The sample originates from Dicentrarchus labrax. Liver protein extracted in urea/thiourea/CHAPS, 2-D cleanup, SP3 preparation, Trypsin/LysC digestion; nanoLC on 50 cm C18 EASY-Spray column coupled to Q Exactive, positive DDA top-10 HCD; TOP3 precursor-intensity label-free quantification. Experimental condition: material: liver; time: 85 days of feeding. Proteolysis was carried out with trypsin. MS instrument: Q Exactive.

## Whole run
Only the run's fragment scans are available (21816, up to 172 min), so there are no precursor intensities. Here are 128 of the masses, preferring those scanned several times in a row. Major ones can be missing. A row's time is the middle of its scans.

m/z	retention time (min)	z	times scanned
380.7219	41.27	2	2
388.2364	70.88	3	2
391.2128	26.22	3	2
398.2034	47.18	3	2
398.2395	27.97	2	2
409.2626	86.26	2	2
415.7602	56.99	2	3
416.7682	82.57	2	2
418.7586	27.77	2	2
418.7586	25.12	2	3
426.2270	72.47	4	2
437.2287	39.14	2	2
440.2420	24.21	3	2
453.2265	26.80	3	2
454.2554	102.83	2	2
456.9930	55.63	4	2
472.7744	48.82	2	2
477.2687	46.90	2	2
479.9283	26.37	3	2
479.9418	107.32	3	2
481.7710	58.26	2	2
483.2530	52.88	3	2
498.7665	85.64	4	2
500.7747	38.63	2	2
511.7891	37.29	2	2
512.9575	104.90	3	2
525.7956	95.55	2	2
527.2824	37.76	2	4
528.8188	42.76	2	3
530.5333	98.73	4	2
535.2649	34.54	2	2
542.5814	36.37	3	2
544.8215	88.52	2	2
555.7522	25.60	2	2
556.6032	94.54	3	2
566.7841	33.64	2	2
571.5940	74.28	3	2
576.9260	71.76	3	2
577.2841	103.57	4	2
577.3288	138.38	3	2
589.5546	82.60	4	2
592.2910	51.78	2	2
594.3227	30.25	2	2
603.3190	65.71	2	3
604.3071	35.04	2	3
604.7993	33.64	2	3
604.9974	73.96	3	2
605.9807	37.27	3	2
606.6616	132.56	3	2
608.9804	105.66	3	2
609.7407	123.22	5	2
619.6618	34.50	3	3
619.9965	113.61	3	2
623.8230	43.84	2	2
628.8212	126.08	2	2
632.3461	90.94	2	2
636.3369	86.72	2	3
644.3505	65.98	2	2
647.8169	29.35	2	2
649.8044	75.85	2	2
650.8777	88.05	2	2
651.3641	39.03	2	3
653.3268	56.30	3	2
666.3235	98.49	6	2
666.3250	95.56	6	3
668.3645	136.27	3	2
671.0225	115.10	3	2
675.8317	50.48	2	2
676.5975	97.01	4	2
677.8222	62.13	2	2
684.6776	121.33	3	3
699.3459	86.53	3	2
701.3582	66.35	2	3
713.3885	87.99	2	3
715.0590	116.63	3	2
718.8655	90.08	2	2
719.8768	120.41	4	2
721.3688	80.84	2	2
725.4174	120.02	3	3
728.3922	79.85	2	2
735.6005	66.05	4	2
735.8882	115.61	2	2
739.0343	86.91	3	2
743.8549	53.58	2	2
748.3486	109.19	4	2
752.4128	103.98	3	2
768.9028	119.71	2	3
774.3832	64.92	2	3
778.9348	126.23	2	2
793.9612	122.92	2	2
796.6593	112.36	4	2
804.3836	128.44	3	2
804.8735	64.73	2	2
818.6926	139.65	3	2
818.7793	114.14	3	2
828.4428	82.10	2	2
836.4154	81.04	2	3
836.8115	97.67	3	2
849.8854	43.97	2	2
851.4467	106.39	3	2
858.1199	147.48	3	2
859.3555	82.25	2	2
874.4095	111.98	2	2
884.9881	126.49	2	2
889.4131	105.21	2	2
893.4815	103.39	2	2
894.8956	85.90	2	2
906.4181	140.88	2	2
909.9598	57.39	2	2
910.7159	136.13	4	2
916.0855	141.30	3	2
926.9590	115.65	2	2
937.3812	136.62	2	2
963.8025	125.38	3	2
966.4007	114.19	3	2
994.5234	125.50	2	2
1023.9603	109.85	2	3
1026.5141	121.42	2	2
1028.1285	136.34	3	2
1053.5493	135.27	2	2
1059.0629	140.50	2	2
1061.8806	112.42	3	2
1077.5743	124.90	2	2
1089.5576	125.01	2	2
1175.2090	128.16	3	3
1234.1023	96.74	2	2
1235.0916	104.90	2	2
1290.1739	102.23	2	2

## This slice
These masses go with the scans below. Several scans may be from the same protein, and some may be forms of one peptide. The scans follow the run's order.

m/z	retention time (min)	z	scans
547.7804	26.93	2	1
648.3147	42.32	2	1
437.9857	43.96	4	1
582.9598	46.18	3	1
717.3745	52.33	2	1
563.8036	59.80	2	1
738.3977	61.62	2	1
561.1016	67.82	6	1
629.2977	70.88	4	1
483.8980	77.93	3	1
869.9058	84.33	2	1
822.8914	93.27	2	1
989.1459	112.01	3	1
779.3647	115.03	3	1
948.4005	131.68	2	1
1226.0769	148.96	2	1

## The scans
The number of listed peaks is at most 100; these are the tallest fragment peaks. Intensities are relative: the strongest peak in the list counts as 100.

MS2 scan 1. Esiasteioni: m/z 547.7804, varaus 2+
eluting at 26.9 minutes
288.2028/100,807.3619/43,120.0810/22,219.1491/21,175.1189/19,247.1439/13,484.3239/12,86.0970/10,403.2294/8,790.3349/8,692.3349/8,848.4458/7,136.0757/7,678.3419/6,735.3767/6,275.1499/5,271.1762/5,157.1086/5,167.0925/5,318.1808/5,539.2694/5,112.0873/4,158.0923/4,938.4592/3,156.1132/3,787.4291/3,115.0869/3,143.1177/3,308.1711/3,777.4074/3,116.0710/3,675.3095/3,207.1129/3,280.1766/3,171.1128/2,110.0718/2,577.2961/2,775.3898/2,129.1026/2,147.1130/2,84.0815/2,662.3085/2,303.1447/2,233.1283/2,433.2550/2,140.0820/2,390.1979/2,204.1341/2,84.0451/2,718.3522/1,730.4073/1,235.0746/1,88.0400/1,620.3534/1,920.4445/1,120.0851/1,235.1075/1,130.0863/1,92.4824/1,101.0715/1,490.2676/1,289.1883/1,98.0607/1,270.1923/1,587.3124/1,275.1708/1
Suggested sequence: RYLGSDDLR (confidence 90%)
Assignments: {"y1": 175.1189, "y2": 288.2028, "y3": 403.2294, "y5^2+": 303.1447, "y6": 662.3085, "y7": 775.3898, "y8": 938.4592, "b3": 433.2550, "b6": 692.3349, "b7": 807.3619, "b8": 920.4445, "y1-18": 157.1086, "y1-17": 158.0923, "y2-18": 270.1923, "y2-17": 271.1762, "b6-17": 675.3095, "b7-17": 790.3349, "parent-17^2+": 539.2694, "internal LG-28": 143.1177, "internal LG": 171.1128, "immonium L/I": 86.0970, "immonium D": 88.0400, "immonium R-17": 112.0873, "immonium Y": 136.0757}
Likely also present: FVAVTSSNAAK/2 at m/z 547.80, with y1 147.1130, b2 247.1439, y3 289.1883, b3 318.1808, y6 577.2961, y7 678.3419, y8 777.4074, y9 848.4458

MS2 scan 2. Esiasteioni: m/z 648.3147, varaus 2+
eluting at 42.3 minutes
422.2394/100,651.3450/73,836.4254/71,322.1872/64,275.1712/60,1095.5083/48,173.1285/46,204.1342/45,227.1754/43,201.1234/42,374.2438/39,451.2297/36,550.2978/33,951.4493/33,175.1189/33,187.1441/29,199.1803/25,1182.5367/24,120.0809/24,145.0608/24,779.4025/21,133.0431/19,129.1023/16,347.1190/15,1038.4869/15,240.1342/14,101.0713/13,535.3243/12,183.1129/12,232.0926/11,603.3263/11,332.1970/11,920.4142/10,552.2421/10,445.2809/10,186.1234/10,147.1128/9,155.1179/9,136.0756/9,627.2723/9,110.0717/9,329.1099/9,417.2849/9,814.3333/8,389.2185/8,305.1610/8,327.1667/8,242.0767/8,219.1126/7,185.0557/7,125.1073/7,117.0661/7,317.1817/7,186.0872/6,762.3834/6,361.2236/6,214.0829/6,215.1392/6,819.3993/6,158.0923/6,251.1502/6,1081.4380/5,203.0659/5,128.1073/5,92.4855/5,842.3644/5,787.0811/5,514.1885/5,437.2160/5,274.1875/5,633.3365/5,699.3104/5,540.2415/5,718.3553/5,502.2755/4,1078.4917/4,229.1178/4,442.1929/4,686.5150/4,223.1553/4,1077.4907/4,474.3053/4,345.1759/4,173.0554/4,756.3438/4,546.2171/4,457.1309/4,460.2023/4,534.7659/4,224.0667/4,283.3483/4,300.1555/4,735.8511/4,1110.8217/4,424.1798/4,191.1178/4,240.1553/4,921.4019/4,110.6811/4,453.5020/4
Suggested sequence: LSGSDGQTVEFR (confidence 99%)
Assignments: {"y1": 175.1189, "y2": 322.1872, "y3": 451.2297, "y4": 550.2978, "y5": 651.3450, "y6": 779.4025, "y7": 836.4254, "y8": 951.4493, "y9": 1038.4869, "y10": 1095.5083, "y11": 1182.5367, "b2": 201.1234, "b4": 345.1759, "b5": 460.2023, "y1-17": 158.0923, "y2-17": 305.1610, "y5-18": 633.3365, "y6-17": 762.3834, "y7-17": 819.3993, "y10-18": 1077.4907, "b2-18": 183.1129, "b3-18": 240.1342, "b4-18": 327.1667, "b5-18": 442.1929, "b7-18": 627.2723, "a2": 173.1285, "a4": 317.1817, "internal SG-28": 117.0661, "internal SG": 145.0608, "internal DG": 173.0554, "internal SD-18": 185.0557, "internal GQ": 186.0872, "internal SD": 203.0659, "internal SGS-18": 214.0829, "internal VE": 229.1178, "internal SGS": 232.0926, "internal SGSD": 347.1190, "immonium Q": 101.0713, "immonium F": 120.0809, "y10-18 isotope": 1078.4917}

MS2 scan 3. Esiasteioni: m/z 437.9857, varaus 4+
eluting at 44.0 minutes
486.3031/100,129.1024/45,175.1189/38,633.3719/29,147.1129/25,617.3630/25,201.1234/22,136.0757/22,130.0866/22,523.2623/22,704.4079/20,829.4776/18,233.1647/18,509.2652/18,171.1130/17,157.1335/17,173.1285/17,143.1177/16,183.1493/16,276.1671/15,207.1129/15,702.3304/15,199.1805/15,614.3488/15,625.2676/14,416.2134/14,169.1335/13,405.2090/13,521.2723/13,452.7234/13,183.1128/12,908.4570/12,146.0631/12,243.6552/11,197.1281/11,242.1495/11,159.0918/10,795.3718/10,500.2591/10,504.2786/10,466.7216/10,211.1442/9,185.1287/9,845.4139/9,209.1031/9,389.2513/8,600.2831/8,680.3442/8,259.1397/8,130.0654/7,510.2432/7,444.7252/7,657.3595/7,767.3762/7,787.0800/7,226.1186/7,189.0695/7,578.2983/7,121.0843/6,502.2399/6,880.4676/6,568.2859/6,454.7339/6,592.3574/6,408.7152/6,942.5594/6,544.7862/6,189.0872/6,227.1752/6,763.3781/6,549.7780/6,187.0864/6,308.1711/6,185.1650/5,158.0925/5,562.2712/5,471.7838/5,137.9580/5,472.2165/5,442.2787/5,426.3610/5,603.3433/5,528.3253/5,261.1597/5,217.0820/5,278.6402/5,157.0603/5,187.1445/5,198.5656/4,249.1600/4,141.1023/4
Suggested sequence: LDTHRDGLHAFPITR (confidence 99%)
Assignments: {"y1": 175.1189, "y2": 276.1671, "y3": 389.2513, "y4": 486.3031, "y4^2+": 243.6552, "y5": 633.3719, "y6": 704.4079, "b7": 795.3718, "b8": 908.4570, "b8^2+": 454.7339, "b9^2+": 523.2623, "y1-17": 158.0925, "y2-17": 259.1397, "b10-18^2+": 549.7780, "a2": 201.1234, "a7": 767.3762, "a8": 880.4676, "internal GLH": 308.1711, "internal DTHR": 510.2432}

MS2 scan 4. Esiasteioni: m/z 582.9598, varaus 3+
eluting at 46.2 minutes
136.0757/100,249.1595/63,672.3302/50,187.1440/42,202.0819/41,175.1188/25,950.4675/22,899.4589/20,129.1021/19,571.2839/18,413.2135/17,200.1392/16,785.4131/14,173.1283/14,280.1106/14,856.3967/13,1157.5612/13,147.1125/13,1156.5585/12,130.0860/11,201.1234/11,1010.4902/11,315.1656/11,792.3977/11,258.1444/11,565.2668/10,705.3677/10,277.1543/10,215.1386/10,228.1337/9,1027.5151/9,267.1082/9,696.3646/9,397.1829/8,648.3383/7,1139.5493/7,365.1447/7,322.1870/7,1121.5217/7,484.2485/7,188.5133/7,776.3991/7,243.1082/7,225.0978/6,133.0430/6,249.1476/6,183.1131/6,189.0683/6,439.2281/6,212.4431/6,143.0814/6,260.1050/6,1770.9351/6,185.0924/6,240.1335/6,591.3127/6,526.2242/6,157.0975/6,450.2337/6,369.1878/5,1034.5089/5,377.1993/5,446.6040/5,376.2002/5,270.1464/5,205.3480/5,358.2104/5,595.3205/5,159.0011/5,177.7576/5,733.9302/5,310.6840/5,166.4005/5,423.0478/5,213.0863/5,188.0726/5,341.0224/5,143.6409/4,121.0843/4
Suggested sequence: IYSNIEQNITSAHEK (confidence 99%)
Assignments: {"y1": 147.1125, "y3": 413.2135, "y4": 484.2485, "y5": 571.2839, "y6": 672.3302, "y7": 785.4131, "y8": 899.4589, "y8^2+": 450.2337, "y9": 1027.5151, "y10": 1156.5585, "b2": 277.1543, "b5": 591.3127, "y1-18": 129.1021, "y1-17": 130.0860, "y2-18": 258.1444, "y9-17": 1010.4902, "a2": 249.1595, "internal IT-28": 187.1440, "internal NI-28": 200.1392, "internal SN": 202.0819, "internal IT": 215.1386, "internal NI": 228.1337, "internal QN": 243.1082, "internal HE": 267.1082, "internal SNI": 315.1656, "internal YSN": 365.1447, "internal TSAH": 397.1829, "immonium Y": 136.0757, "y10 isotope": 1157.5612}

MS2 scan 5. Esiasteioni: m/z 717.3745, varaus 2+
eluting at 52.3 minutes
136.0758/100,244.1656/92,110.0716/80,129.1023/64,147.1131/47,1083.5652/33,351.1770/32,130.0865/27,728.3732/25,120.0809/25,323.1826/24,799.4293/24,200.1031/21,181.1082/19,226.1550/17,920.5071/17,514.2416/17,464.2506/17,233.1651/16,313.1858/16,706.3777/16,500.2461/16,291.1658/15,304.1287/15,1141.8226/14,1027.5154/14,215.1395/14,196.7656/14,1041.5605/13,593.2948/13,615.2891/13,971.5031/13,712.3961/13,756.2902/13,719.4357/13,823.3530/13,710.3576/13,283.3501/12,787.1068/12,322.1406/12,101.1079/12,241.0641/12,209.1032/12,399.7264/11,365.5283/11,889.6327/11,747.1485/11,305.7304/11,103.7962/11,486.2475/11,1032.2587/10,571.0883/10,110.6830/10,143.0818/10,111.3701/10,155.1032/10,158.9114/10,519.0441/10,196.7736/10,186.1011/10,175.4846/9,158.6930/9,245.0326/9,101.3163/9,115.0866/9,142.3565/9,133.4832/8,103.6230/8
Suggested sequence: AAAHYTLIEGYPK (confidence 99%)
Assignments: {"y1": 147.1131, "y2": 244.1656, "y4": 464.2506, "y5": 593.2948, "y6": 706.3777, "y8": 920.5071, "y9": 1083.5652, "b2": 143.0818, "b4": 351.1770, "b5": 514.2416, "b6": 615.2891, "b7": 728.3732, "b10": 1027.5154, "y1-18": 129.1023, "y1-17": 130.0865, "y2-18": 226.1550, "b7-18": 710.3576, "a2": 115.0866, "a4": 323.1826, "a5": 486.2475, "internal AH-28": 181.1082, "internal AH": 209.1032, "internal TL": 215.1395, "immonium K": 101.1079, "immonium H": 110.0716, "immonium Y": 136.0758}

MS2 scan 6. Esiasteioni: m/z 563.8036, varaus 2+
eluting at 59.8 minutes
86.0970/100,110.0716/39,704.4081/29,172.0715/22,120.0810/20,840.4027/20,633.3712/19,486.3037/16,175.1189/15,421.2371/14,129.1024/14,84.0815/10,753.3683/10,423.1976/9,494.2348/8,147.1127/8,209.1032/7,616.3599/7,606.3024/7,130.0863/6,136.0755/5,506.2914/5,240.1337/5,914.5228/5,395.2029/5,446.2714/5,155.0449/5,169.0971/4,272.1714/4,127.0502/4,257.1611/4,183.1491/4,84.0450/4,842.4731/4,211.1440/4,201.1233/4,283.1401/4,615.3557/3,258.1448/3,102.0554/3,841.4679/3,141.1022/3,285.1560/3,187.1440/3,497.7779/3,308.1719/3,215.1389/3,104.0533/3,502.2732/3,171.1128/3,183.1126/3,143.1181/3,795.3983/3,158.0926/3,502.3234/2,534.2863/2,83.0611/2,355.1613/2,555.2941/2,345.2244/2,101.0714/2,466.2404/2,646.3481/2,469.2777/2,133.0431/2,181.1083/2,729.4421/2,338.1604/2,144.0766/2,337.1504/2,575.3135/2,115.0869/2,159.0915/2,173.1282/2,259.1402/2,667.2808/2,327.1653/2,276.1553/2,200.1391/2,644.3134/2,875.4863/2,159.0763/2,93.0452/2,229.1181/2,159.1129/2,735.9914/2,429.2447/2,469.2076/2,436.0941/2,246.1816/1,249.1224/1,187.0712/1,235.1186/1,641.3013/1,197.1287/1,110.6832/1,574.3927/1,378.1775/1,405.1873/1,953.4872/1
Compared with scan 3, the neutral mass is about 622.32 Da lighter. Recurring here: that scan's y1, y4, y5 and y6.
Suggested sequence: DGLHAFPITR (confidence 99%)
Assignments: {"y1": 175.1189, "y4": 486.3037, "y5": 633.3712, "y6": 704.4081, "y7": 841.4679, "y7^2+": 421.2371, "y9^2+": 506.2914, "b4": 423.1976, "b5": 494.2348, "b6": 641.3013, "y1-17": 158.0926, "y2-17": 259.1402, "y4-17": 469.2777, "y5-18": 615.3557, "y9-17^2+": 497.7779, "b2-18": 155.0449, "b4-18": 405.1873, "a3": 258.1448, "a4": 395.2029, "a5": 466.2404, "parent-17^2+": 555.2941, "internal GL-28": 143.1181, "internal GL": 171.1128, "internal HA-28": 181.1083, "internal PI-28": 183.1491, "internal IT-28": 187.1440, "internal IT-18": 197.1287, "internal HA": 209.1032, "internal PI": 211.1440, "internal IT": 215.1389, "internal GLH": 308.1719, "immonium L/I": 86.0970, "immonium H": 110.0716, "immonium F": 120.0810}

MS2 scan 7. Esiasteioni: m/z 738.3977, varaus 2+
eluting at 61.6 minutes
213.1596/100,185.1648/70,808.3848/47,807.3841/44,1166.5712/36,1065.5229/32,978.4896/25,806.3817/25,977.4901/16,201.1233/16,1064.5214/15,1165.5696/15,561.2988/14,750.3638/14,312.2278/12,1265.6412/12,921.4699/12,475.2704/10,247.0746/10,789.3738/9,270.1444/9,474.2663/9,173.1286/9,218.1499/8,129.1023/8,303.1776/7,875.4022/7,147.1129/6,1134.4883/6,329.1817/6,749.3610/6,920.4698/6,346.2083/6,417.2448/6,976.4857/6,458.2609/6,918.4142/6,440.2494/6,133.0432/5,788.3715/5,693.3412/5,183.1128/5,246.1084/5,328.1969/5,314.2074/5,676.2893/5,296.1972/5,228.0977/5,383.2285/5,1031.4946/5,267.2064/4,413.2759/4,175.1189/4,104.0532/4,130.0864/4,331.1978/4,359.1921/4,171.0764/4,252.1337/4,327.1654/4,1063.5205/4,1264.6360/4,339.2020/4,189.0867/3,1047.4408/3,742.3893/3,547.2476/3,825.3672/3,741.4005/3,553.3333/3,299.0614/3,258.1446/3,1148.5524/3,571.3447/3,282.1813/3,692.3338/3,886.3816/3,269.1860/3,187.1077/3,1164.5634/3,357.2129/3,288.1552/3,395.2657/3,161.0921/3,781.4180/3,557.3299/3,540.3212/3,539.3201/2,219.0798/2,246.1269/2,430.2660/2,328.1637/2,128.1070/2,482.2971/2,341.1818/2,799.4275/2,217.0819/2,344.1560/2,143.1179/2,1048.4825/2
Suggested sequence: VLVTSGLGGMSGAQAK (confidence 99%)
Assignments: {"y1": 147.1129, "y2": 218.1499, "y3": 346.2083, "y4": 417.2448, "y5": 474.2663, "y6": 561.2988, "y7": 692.3338, "y8": 749.3610, "y9": 806.3817, "y11": 976.4857, "y12": 1063.5205, "y13": 1164.5634, "b2": 213.1596, "b3": 312.2278, "b4": 413.2759, "b6": 557.3299, "y1-18": 129.1023, "y1-17": 130.0864, "y2-17": 201.1233, "y3-18": 328.1969, "y3-17": 329.1817, "y9-18": 788.3715, "b4-18": 395.2657, "b5-18": 482.2971, "b6-18": 539.3201, "a2": 185.1648, "internal TSG-18": 228.0977, "internal TSG": 246.1084, "internal SGL": 258.1446, "internal VTS-18": 270.1444, "internal VTS": 288.1552, "internal LVT-18": 296.1972, "internal LVT": 314.2074, "internal GAQA": 328.1637, "internal SGAQ": 344.1560, "internal TSGL": 359.1921, "immonium M": 104.0532}

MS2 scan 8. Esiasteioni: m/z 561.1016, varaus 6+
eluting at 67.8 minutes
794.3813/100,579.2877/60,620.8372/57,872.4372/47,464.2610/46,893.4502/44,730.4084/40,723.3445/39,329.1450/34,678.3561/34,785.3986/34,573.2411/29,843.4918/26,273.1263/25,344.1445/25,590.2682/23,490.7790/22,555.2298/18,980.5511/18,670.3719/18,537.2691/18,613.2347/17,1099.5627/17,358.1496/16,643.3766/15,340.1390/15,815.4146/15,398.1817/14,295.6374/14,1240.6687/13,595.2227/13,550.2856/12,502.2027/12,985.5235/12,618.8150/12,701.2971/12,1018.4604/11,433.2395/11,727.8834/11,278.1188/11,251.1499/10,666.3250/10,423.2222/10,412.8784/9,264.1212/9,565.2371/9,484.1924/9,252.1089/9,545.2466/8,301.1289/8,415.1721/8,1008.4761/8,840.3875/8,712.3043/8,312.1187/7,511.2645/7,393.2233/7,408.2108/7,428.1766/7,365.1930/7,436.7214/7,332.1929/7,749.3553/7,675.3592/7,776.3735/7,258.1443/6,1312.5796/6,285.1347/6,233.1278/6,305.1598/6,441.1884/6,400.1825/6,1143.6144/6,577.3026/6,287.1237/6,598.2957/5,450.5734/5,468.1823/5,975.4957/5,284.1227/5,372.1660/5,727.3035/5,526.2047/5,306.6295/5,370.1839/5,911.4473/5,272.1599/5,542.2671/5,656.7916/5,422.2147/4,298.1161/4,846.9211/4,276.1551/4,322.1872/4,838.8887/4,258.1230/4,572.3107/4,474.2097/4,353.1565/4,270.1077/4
Suggested sequence: GYHGSAQPSNEHFKELDDIHNIGHVDAAFR (confidence 99%)
Assignments: {"y2": 322.1872, "y3": 393.2233, "y4": 464.2610, "y5": 579.2877, "y6": 678.3561, "y7": 815.4146, "y7^2+": 408.2108, "y8": 872.4372, "y8^2+": 436.7214, "y9": 985.5235, "y10": 1099.5627, "y10^2+": 550.2856, "y11^2+": 618.8150, "y11^3+": 412.8784, "y12^2+": 675.3592, "y12^3+": 450.5734, "y15^2+": 846.9211, "y16^2+": 911.4473, "y17^2+": 975.4957, "b3": 358.1496, "b4": 415.1721, "b5": 502.2027, "b6": 573.2411, "b6^2+": 287.1237, "b7": 701.2971, "y2-17": 305.1598, "b3-18": 340.1390, "b5-18": 484.1924, "b6-18": 555.2298, "b6-18^2+": 278.1188, "a5": 474.2097, "a6": 545.2466, "internal LDD": 344.1445, "internal HGSA": 353.1565, "internal IHN": 365.1930, "internal HNIG": 422.2147, "internal PSNE": 428.1766, "internal SNEH": 468.1823, "internal PSNEH": 565.2371, "internal PSNEHF": 712.3043}

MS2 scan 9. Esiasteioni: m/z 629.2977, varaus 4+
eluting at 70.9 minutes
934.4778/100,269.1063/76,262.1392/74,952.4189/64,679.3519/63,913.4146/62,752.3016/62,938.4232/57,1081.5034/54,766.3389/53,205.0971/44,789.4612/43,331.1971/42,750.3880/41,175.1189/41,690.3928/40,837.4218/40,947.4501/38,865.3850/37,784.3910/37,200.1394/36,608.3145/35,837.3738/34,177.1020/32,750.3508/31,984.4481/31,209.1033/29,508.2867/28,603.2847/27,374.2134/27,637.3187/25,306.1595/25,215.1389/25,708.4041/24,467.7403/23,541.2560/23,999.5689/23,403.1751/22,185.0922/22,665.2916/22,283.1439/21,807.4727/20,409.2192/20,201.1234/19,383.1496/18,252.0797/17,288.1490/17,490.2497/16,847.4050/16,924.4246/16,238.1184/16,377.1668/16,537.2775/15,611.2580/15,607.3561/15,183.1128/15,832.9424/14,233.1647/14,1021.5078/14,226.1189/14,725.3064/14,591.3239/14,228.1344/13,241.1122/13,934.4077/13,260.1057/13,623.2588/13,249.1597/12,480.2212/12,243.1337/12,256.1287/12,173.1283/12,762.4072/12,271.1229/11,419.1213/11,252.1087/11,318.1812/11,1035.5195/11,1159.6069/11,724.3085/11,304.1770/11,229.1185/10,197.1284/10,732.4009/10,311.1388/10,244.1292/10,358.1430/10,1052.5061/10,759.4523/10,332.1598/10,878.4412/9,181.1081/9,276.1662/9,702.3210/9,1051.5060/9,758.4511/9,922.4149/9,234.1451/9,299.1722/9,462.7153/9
Suggested sequence: MHNIDNPDKHDHIYFFLDDK (confidence 90%)
Assignments: {"y2": 262.1392, "y3": 377.1668, "y4": 490.2497, "y5": 637.3187, "y6": 784.3910, "y7": 947.4501, "b2": 269.1063, "b3": 383.1496, "b5": 611.2580, "b6": 725.3064, "y2-18": 244.1292, "a2": 241.1122}

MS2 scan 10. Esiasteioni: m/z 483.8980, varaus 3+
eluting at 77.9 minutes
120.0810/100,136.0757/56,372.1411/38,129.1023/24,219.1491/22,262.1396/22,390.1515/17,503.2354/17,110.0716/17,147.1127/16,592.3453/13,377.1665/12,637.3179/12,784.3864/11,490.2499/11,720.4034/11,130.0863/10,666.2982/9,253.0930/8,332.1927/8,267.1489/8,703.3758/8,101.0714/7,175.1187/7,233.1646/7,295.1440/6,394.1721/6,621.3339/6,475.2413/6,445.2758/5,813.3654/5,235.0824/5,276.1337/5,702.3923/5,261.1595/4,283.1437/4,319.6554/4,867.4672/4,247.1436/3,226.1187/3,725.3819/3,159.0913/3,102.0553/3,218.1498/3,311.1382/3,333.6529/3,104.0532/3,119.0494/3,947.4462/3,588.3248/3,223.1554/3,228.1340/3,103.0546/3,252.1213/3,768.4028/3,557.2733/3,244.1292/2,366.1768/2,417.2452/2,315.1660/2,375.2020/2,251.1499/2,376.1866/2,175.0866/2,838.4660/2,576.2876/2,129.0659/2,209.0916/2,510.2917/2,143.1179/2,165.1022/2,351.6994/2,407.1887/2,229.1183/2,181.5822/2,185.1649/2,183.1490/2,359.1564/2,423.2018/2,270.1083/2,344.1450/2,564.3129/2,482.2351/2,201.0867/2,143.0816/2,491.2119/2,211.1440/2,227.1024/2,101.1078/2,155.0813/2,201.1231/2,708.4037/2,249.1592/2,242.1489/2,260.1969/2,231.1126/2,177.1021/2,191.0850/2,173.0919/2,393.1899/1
Compared with scan 9, this peptide measures about 1064.49 Da lighter. Recurring here: that scan's y2, y3, y4, y5, y6 and y7.
Suggested sequence: HDHIYFFLDDK (confidence 99%)
Assignments: {"y1": 147.1127, "y2": 262.1396, "y3": 377.1665, "y4": 490.2499, "y5": 637.3179, "y6": 784.3864, "y7": 947.4462, "b2": 253.0930, "b3": 390.1515, "b4": 503.2354, "b4^2+": 252.1213, "b5": 666.2982, "b5^2+": 333.6529, "b6": 813.3654, "b6^2+": 407.1887, "y1-18": 129.1023, "y1-17": 130.0863, "y2-18": 244.1292, "y3-18": 359.1564, "b2-18": 235.0824, "b3-18": 372.1411, "a4": 475.2413, "internal LD-28": 201.1231, "internal HI-28": 223.1554, "internal LD": 229.1183, "internal FL-28": 233.1646, "internal HI": 251.1499, "internal FL": 261.1595, "internal FF-28": 267.1489, "internal YF-28": 283.1437, "internal FF": 295.1440, "internal YF": 311.1382, "internal LDD": 344.1450, "internal DHI": 366.1768, "internal FLD": 376.1866, "internal FLDD": 491.2119, "immonium K": 101.1078, "immonium H": 110.0716, "immonium F": 120.0810, "immonium Y": 136.0757}

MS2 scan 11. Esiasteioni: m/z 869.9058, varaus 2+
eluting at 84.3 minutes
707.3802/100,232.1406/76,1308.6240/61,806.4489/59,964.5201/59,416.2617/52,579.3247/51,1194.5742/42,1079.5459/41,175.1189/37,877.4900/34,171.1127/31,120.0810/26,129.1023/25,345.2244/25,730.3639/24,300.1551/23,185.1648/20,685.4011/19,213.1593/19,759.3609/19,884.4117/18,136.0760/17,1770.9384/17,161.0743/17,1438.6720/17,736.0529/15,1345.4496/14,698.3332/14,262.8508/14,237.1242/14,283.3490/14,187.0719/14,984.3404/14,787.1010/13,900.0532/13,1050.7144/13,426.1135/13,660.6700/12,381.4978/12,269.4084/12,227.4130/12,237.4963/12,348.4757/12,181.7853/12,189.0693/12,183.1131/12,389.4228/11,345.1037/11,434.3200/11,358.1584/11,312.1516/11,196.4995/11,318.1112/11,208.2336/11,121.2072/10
Suggested sequence: IGMENDDSAVQYAIGR (confidence 98%)
Assignments: {"y1": 175.1189, "y2": 232.1406, "y3": 345.2244, "y4": 416.2617, "y5": 579.3247, "y6": 707.3802, "y7": 806.4489, "y8": 877.4900, "y9": 964.5201, "y10": 1079.5459, "y11": 1194.5742, "y12": 1308.6240, "b2": 171.1127, "internal GM-28": 161.0743, "internal GM": 189.0693, "internal GME": 318.1112, "internal NDD": 345.1037, "immonium Y": 136.0760}

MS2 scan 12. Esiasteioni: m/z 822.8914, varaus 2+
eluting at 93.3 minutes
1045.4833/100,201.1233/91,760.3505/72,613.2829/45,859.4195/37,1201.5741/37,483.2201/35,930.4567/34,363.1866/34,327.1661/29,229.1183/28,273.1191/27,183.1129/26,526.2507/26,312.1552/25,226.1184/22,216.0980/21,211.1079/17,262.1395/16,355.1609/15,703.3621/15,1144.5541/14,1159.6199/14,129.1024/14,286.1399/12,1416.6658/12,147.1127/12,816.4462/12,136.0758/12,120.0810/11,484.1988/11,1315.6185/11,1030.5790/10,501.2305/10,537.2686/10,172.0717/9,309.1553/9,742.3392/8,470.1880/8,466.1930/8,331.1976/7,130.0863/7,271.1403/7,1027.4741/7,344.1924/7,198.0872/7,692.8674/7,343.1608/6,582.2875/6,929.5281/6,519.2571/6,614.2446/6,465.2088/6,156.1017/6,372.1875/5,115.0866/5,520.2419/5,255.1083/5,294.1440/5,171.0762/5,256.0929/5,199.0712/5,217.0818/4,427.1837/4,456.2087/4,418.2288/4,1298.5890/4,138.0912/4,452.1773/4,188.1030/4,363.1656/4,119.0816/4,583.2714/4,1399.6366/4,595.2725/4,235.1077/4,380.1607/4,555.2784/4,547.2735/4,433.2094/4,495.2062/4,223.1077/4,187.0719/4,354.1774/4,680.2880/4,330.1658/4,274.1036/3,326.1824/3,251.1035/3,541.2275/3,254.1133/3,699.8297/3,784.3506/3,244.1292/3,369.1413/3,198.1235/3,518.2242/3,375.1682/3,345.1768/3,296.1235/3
Suggested sequence: EVTNGVDAVFSYTDK (confidence 99%)
Assignments: {"y1": 147.1127, "y2": 262.1395, "y3": 363.1866, "y4": 526.2507, "y5": 613.2829, "y6": 760.3505, "y7": 859.4195, "y8": 930.4567, "y9": 1045.4833, "y10": 1144.5541, "y11": 1201.5741, "y12": 1315.6185, "y13": 1416.6658, "b2": 229.1183, "b3": 330.1658, "b5": 501.2305, "y1-18": 129.1024, "y1-17": 130.0863, "y2-18": 244.1292, "y3-18": 345.1768, "y5-18": 595.2725, "y6-18": 742.3392, "y9-18": 1027.4741, "y12-17": 1298.5890, "y13-17": 1399.6366, "y13-18^2+": 699.8297, "b2-18": 211.1079, "b3-18": 312.1552, "b4-17": 427.1837, "b5-18": 483.2201, "b5-17": 484.1988, "b6-18": 582.2875, "b6-17": 583.2714, "a2": 201.1233, "internal NG": 172.0717, "internal DA": 187.0719, "internal TN-28": 188.1030, "internal TN-18": 198.0872, "internal TD-18": 199.0712, "internal TN": 216.0980, "internal TD": 217.0818, "internal SY-28": 223.1077, "internal FS": 235.1077, "internal SY": 251.1035, "internal TNG-18": 255.1083, "internal NGV": 271.1403, "internal TNG": 273.1191, "internal VDA": 286.1399, "internal GVDA": 343.1608, "internal VTNG": 372.1875, "internal DAVF": 433.2094, "immonium F": 120.0810, "immonium Y": 136.0758}

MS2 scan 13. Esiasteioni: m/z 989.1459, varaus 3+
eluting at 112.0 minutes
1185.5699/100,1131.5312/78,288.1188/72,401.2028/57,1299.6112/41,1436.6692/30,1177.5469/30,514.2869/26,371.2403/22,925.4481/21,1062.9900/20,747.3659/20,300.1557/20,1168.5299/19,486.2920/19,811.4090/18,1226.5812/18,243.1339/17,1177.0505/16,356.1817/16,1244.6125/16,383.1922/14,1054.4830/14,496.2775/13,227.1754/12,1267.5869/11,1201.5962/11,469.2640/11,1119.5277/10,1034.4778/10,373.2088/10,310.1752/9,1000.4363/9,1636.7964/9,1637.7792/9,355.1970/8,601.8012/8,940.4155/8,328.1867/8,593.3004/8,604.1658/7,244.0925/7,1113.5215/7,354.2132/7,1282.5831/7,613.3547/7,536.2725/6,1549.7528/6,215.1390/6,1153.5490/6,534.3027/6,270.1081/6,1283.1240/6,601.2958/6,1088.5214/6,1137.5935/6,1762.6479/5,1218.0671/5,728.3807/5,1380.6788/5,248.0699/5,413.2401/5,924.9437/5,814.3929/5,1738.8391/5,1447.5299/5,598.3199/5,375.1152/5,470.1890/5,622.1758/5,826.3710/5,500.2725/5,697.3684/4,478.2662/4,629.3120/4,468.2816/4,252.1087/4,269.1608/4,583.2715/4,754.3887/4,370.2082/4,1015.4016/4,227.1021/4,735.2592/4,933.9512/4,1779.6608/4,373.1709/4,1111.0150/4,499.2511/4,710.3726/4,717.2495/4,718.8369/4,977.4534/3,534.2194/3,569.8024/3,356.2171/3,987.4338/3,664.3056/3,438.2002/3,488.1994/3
Suggested sequence: TGELLVDLGSDQTSLHNPYNGGYYPVR (confidence 99%)
Assignments: {"y3": 371.2403, "y4": 534.3027, "y5": 697.3684, "y6": 754.3887, "y7": 811.4090, "y8": 925.4481, "y9": 1088.5214, "y10": 1185.5699, "y11": 1299.6112, "y12": 1436.6692, "y12^2+": 718.8369, "y13": 1549.7528, "y14": 1636.7964, "y18^2+": 1034.4778, "y19^2+": 1062.9900, "y20^2+": 1119.5277, "y21^2+": 1177.0505, "y22^2+": 1226.5812, "y23^2+": 1283.1240, "b3": 288.1188, "b4": 401.2028, "b5": 514.2869, "b6": 613.3547, "b7": 728.3807, "y3-17": 354.2132, "y11-17": 1282.5831, "y16-17^2+": 924.9437, "y19-17^2+": 1054.4830, "y20-17^2+": 1111.0150, "y22-17^2+": 1218.0671, "b3-18": 270.1081, "b4-18": 383.1922, "b5-18": 496.2775, "b7-18": 710.3726, "a4": 373.2088, "a5": 486.2920, "internal EL-28": 215.1390, "internal LL": 227.1754, "internal EL": 243.1339, "internal DQ": 244.0925, "internal HN": 252.1087, "internal GEL": 300.1557, "internal LVD": 328.1867, "internal ELL": 356.2171, "internal DLGS": 373.1709, "internal GELL": 413.2401, "y21^2+ isotope": 1177.5469}

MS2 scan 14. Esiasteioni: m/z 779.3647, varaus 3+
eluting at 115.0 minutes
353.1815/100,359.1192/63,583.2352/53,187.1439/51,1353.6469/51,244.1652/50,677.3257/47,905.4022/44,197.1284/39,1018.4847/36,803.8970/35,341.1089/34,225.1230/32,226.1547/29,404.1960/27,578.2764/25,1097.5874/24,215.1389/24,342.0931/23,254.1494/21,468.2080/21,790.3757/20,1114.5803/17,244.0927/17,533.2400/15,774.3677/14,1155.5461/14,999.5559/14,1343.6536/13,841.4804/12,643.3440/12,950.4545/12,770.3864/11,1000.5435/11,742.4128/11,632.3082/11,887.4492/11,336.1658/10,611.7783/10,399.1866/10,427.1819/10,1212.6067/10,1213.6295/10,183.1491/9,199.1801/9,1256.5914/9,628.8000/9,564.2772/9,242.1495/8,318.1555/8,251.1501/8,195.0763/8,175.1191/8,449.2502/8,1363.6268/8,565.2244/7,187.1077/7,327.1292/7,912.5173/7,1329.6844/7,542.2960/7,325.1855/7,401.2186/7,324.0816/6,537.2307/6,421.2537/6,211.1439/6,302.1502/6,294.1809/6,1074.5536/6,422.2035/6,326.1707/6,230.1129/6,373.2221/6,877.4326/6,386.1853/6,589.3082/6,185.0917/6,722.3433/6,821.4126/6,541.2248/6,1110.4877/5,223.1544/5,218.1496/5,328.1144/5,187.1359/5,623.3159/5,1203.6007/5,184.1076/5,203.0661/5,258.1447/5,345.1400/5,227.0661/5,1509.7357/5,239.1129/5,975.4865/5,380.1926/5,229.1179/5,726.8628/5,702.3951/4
Suggested sequence: (pyro)-QIQDDFPGVPTHLDSAVEC(cam)PK (confidence 99%)
Assignments: {"y2": 244.1652, "y3": 404.1960, "y4": 533.2400, "y5": 632.3082, "y7": 790.3757, "y8": 905.4022, "y9": 1018.4847, "y10": 1155.5461, "y10^2+": 578.2764, "y11": 1256.5914, "y11^2+": 628.8000, "y12": 1353.6469, "y12^2+": 677.3257, "y13^2+": 726.8628, "y14": 1509.7357, "y15^2+": 803.8970, "y16^2+": 877.4326, "b2": 225.1230, "b3": 353.1815, "b4": 468.2080, "b5": 583.2352, "y2-18": 226.1547, "y3-18": 386.1853, "b5-18": 565.2244, "a2": 197.1284, "a3": 325.1855, "internal DS": 203.0661, "internal HL-28": 223.1544, "internal LD": 229.1179, "internal TH": 239.1129, "internal IQ": 242.1495, "internal QD": 244.0927, "internal HL": 251.1501, "internal PGV": 254.1494, "internal SAV": 258.1447, "internal FPG": 302.1502, "internal PTH-18": 318.1555, "internal PTH": 336.1658, "internal QDD": 359.1192, "internal FPGV": 401.2186, "internal PTHL": 449.2502, "internal PTHLD": 564.2772, "internal PGVPTH": 589.3082}

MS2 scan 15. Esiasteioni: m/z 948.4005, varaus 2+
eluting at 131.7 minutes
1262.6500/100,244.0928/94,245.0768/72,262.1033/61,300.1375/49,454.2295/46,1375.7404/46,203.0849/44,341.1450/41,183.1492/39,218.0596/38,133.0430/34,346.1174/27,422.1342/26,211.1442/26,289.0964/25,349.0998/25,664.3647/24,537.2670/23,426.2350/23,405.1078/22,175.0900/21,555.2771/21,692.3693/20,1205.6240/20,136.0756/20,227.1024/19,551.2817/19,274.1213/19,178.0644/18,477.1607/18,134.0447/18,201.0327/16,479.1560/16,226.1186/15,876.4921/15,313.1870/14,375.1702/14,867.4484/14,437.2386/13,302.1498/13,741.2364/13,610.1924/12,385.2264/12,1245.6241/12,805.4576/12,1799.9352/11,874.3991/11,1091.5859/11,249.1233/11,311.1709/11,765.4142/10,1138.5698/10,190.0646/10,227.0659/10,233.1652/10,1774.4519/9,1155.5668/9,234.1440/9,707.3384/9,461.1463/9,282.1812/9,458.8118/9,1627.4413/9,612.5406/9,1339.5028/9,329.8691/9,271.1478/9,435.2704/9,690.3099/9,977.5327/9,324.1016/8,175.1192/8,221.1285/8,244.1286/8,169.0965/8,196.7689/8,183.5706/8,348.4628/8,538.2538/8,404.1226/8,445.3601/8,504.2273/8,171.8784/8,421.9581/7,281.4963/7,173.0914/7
Suggested sequence: MAPLPENITSTMMGC(cam)QD (confidence 99%)
Assignments: {"y1": 134.0447, "y2": 262.1033, "y3": 422.1342, "y4": 479.1560, "y5": 610.1924, "y6": 741.2364, "b2": 203.0849, "b3": 300.1375, "b11": 1155.5668, "y2-18": 244.0928, "y2-17": 245.0768, "y3-18": 404.1226, "y3-17": 405.1078, "y4-18": 461.1463, "a2": 175.0900, "internal APL": 282.1812, "internal PEN": 341.1450, "internal GC(cam)Q": 346.1174, "internal MGC(cam)": 349.0998, "internal PLPE": 437.2386, "internal LPEN": 454.2295, "internal MGC(cam)Q": 477.1607, "internal PLPEN": 551.2817, "internal PENIT": 555.2771, "internal PLPENI": 664.3647, "immonium C(cam)": 133.0430}

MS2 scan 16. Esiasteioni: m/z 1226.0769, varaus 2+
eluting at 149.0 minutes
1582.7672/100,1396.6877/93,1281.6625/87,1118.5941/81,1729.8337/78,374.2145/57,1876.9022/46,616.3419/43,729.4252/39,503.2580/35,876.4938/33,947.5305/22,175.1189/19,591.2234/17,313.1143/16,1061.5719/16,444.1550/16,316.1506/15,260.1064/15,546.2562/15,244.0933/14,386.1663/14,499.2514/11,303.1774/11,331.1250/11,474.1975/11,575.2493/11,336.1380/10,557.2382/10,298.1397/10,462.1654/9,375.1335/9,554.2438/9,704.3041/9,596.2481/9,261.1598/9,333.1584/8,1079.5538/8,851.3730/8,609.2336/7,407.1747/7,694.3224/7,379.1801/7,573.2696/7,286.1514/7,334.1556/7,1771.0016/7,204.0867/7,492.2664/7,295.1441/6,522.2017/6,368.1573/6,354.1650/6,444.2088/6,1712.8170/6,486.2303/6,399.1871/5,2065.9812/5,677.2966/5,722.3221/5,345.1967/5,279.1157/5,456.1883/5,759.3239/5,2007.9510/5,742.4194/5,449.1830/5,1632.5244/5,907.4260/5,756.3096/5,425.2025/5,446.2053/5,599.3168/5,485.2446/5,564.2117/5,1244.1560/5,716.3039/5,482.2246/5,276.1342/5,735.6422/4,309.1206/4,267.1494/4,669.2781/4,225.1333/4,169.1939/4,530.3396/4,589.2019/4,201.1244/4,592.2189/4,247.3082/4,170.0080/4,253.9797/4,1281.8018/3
Suggested sequence: LSDAGMFFWDYGNAFLLEAQR (confidence 99%)
Assignments: {"y1": 175.1189, "y2": 303.1774, "y3": 374.2145, "y4": 503.2580, "y5": 616.3419, "y6": 729.4252, "y7": 876.4938, "y8": 947.5305, "y9": 1061.5719, "y10": 1118.5941, "y11": 1281.6625, "y12": 1396.6877, "y13": 1582.7672, "y14": 1729.8337, "y15": 1876.9022, "y16": 2007.9510, "b2": 201.1244, "b3": 316.1506, "b5": 444.2088, "b6": 575.2493, "b7": 722.3221, "y2-17": 286.1514, "y4-18": 485.2446, "y4-17": 486.2303, "y5-17": 599.3168, "y14-17": 1712.8170, "b3-18": 298.1397, "b6-18": 557.2382, "b7-18": 704.3041, "b8-18": 851.3730, "a7": 694.3224, "internal DAG": 244.0933, "internal AGM": 260.1064, "internal FL": 261.1598, "internal FF-28": 267.1494, "internal MF": 279.1157, "internal FF": 295.1441, "internal SDAG": 331.1250, "internal NAF": 333.1584, "internal FW": 334.1556, "internal GMF": 336.1380, "internal DAGM": 375.1335, "internal AGMF": 407.1747, "internal FWD": 449.1830, "internal WDYG": 522.2017, "internal FFWD": 596.2481}

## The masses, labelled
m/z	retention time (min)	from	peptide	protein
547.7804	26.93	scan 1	RYLGSDDLR	Urocanate hydratase (A0A8C4FDF0)
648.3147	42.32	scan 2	LSGSDGQTVEFR	Low density lipoprotein receptor-related protein associated protein 1 (A0A8C4ERB4)
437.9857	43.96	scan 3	LDTHRDGLHAFPITR	hpxb
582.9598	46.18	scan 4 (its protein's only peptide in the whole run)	IYSNIEQNITSAHEK	THOC7 (rests on one peptide)
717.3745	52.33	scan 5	AAAHYTLIEGYPK	hpxb
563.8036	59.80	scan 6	DGLHAFPITR	hpxb
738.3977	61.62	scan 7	VLVTSGLGGMSGAQAK	Urocanate hydratase (A0A8C4FDF0)
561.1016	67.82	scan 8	GYHGSAQPSNEHFKELDDIHNIGHVDAAFR	hpxb
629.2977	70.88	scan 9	MHNIDNPDKHDHIYFFLDDK	hpxb
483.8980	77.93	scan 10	HDHIYFFLDDK	hpxb
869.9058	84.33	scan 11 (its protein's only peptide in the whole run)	IGMENDDSAVQYAIGR	cstf1 (rests on one peptide)
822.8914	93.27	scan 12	EVTNGVDAVFSYTDK	hpxb
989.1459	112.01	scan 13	TGELLVDLGSDQTSLHNPYNGGYYPVR	Urocanate hydratase (A0A8C4FDF0)
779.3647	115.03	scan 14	(pyro)-QIQDDFPGVPTHLDSAVEC(cam)PK	hpxb
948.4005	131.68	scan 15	MAPLPENITSTMMGC(cam)QD	hpxb
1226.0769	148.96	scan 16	LSDAGMFFWDYGNAFLLEAQR	Urocanate hydratase (A0A8C4FDF0)

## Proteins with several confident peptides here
- Scans 1, 7, 13 and 16: 4 peptides of Urocanate hydratase (A0A8C4FDF0). These scans cover residues 364-372, 375-390, 464-490 and 525-545 of its 807 residues.
- Scans 3, 5, 6, 8, 9, 10, 12, 14 and 15: 9 peptides of Hemopexin (hpxb, A0A8C4HWD1). These scans cover residues 82-131, 147-167, 288-302, 306-320, 334-346 and 433-449 of its 449 residues.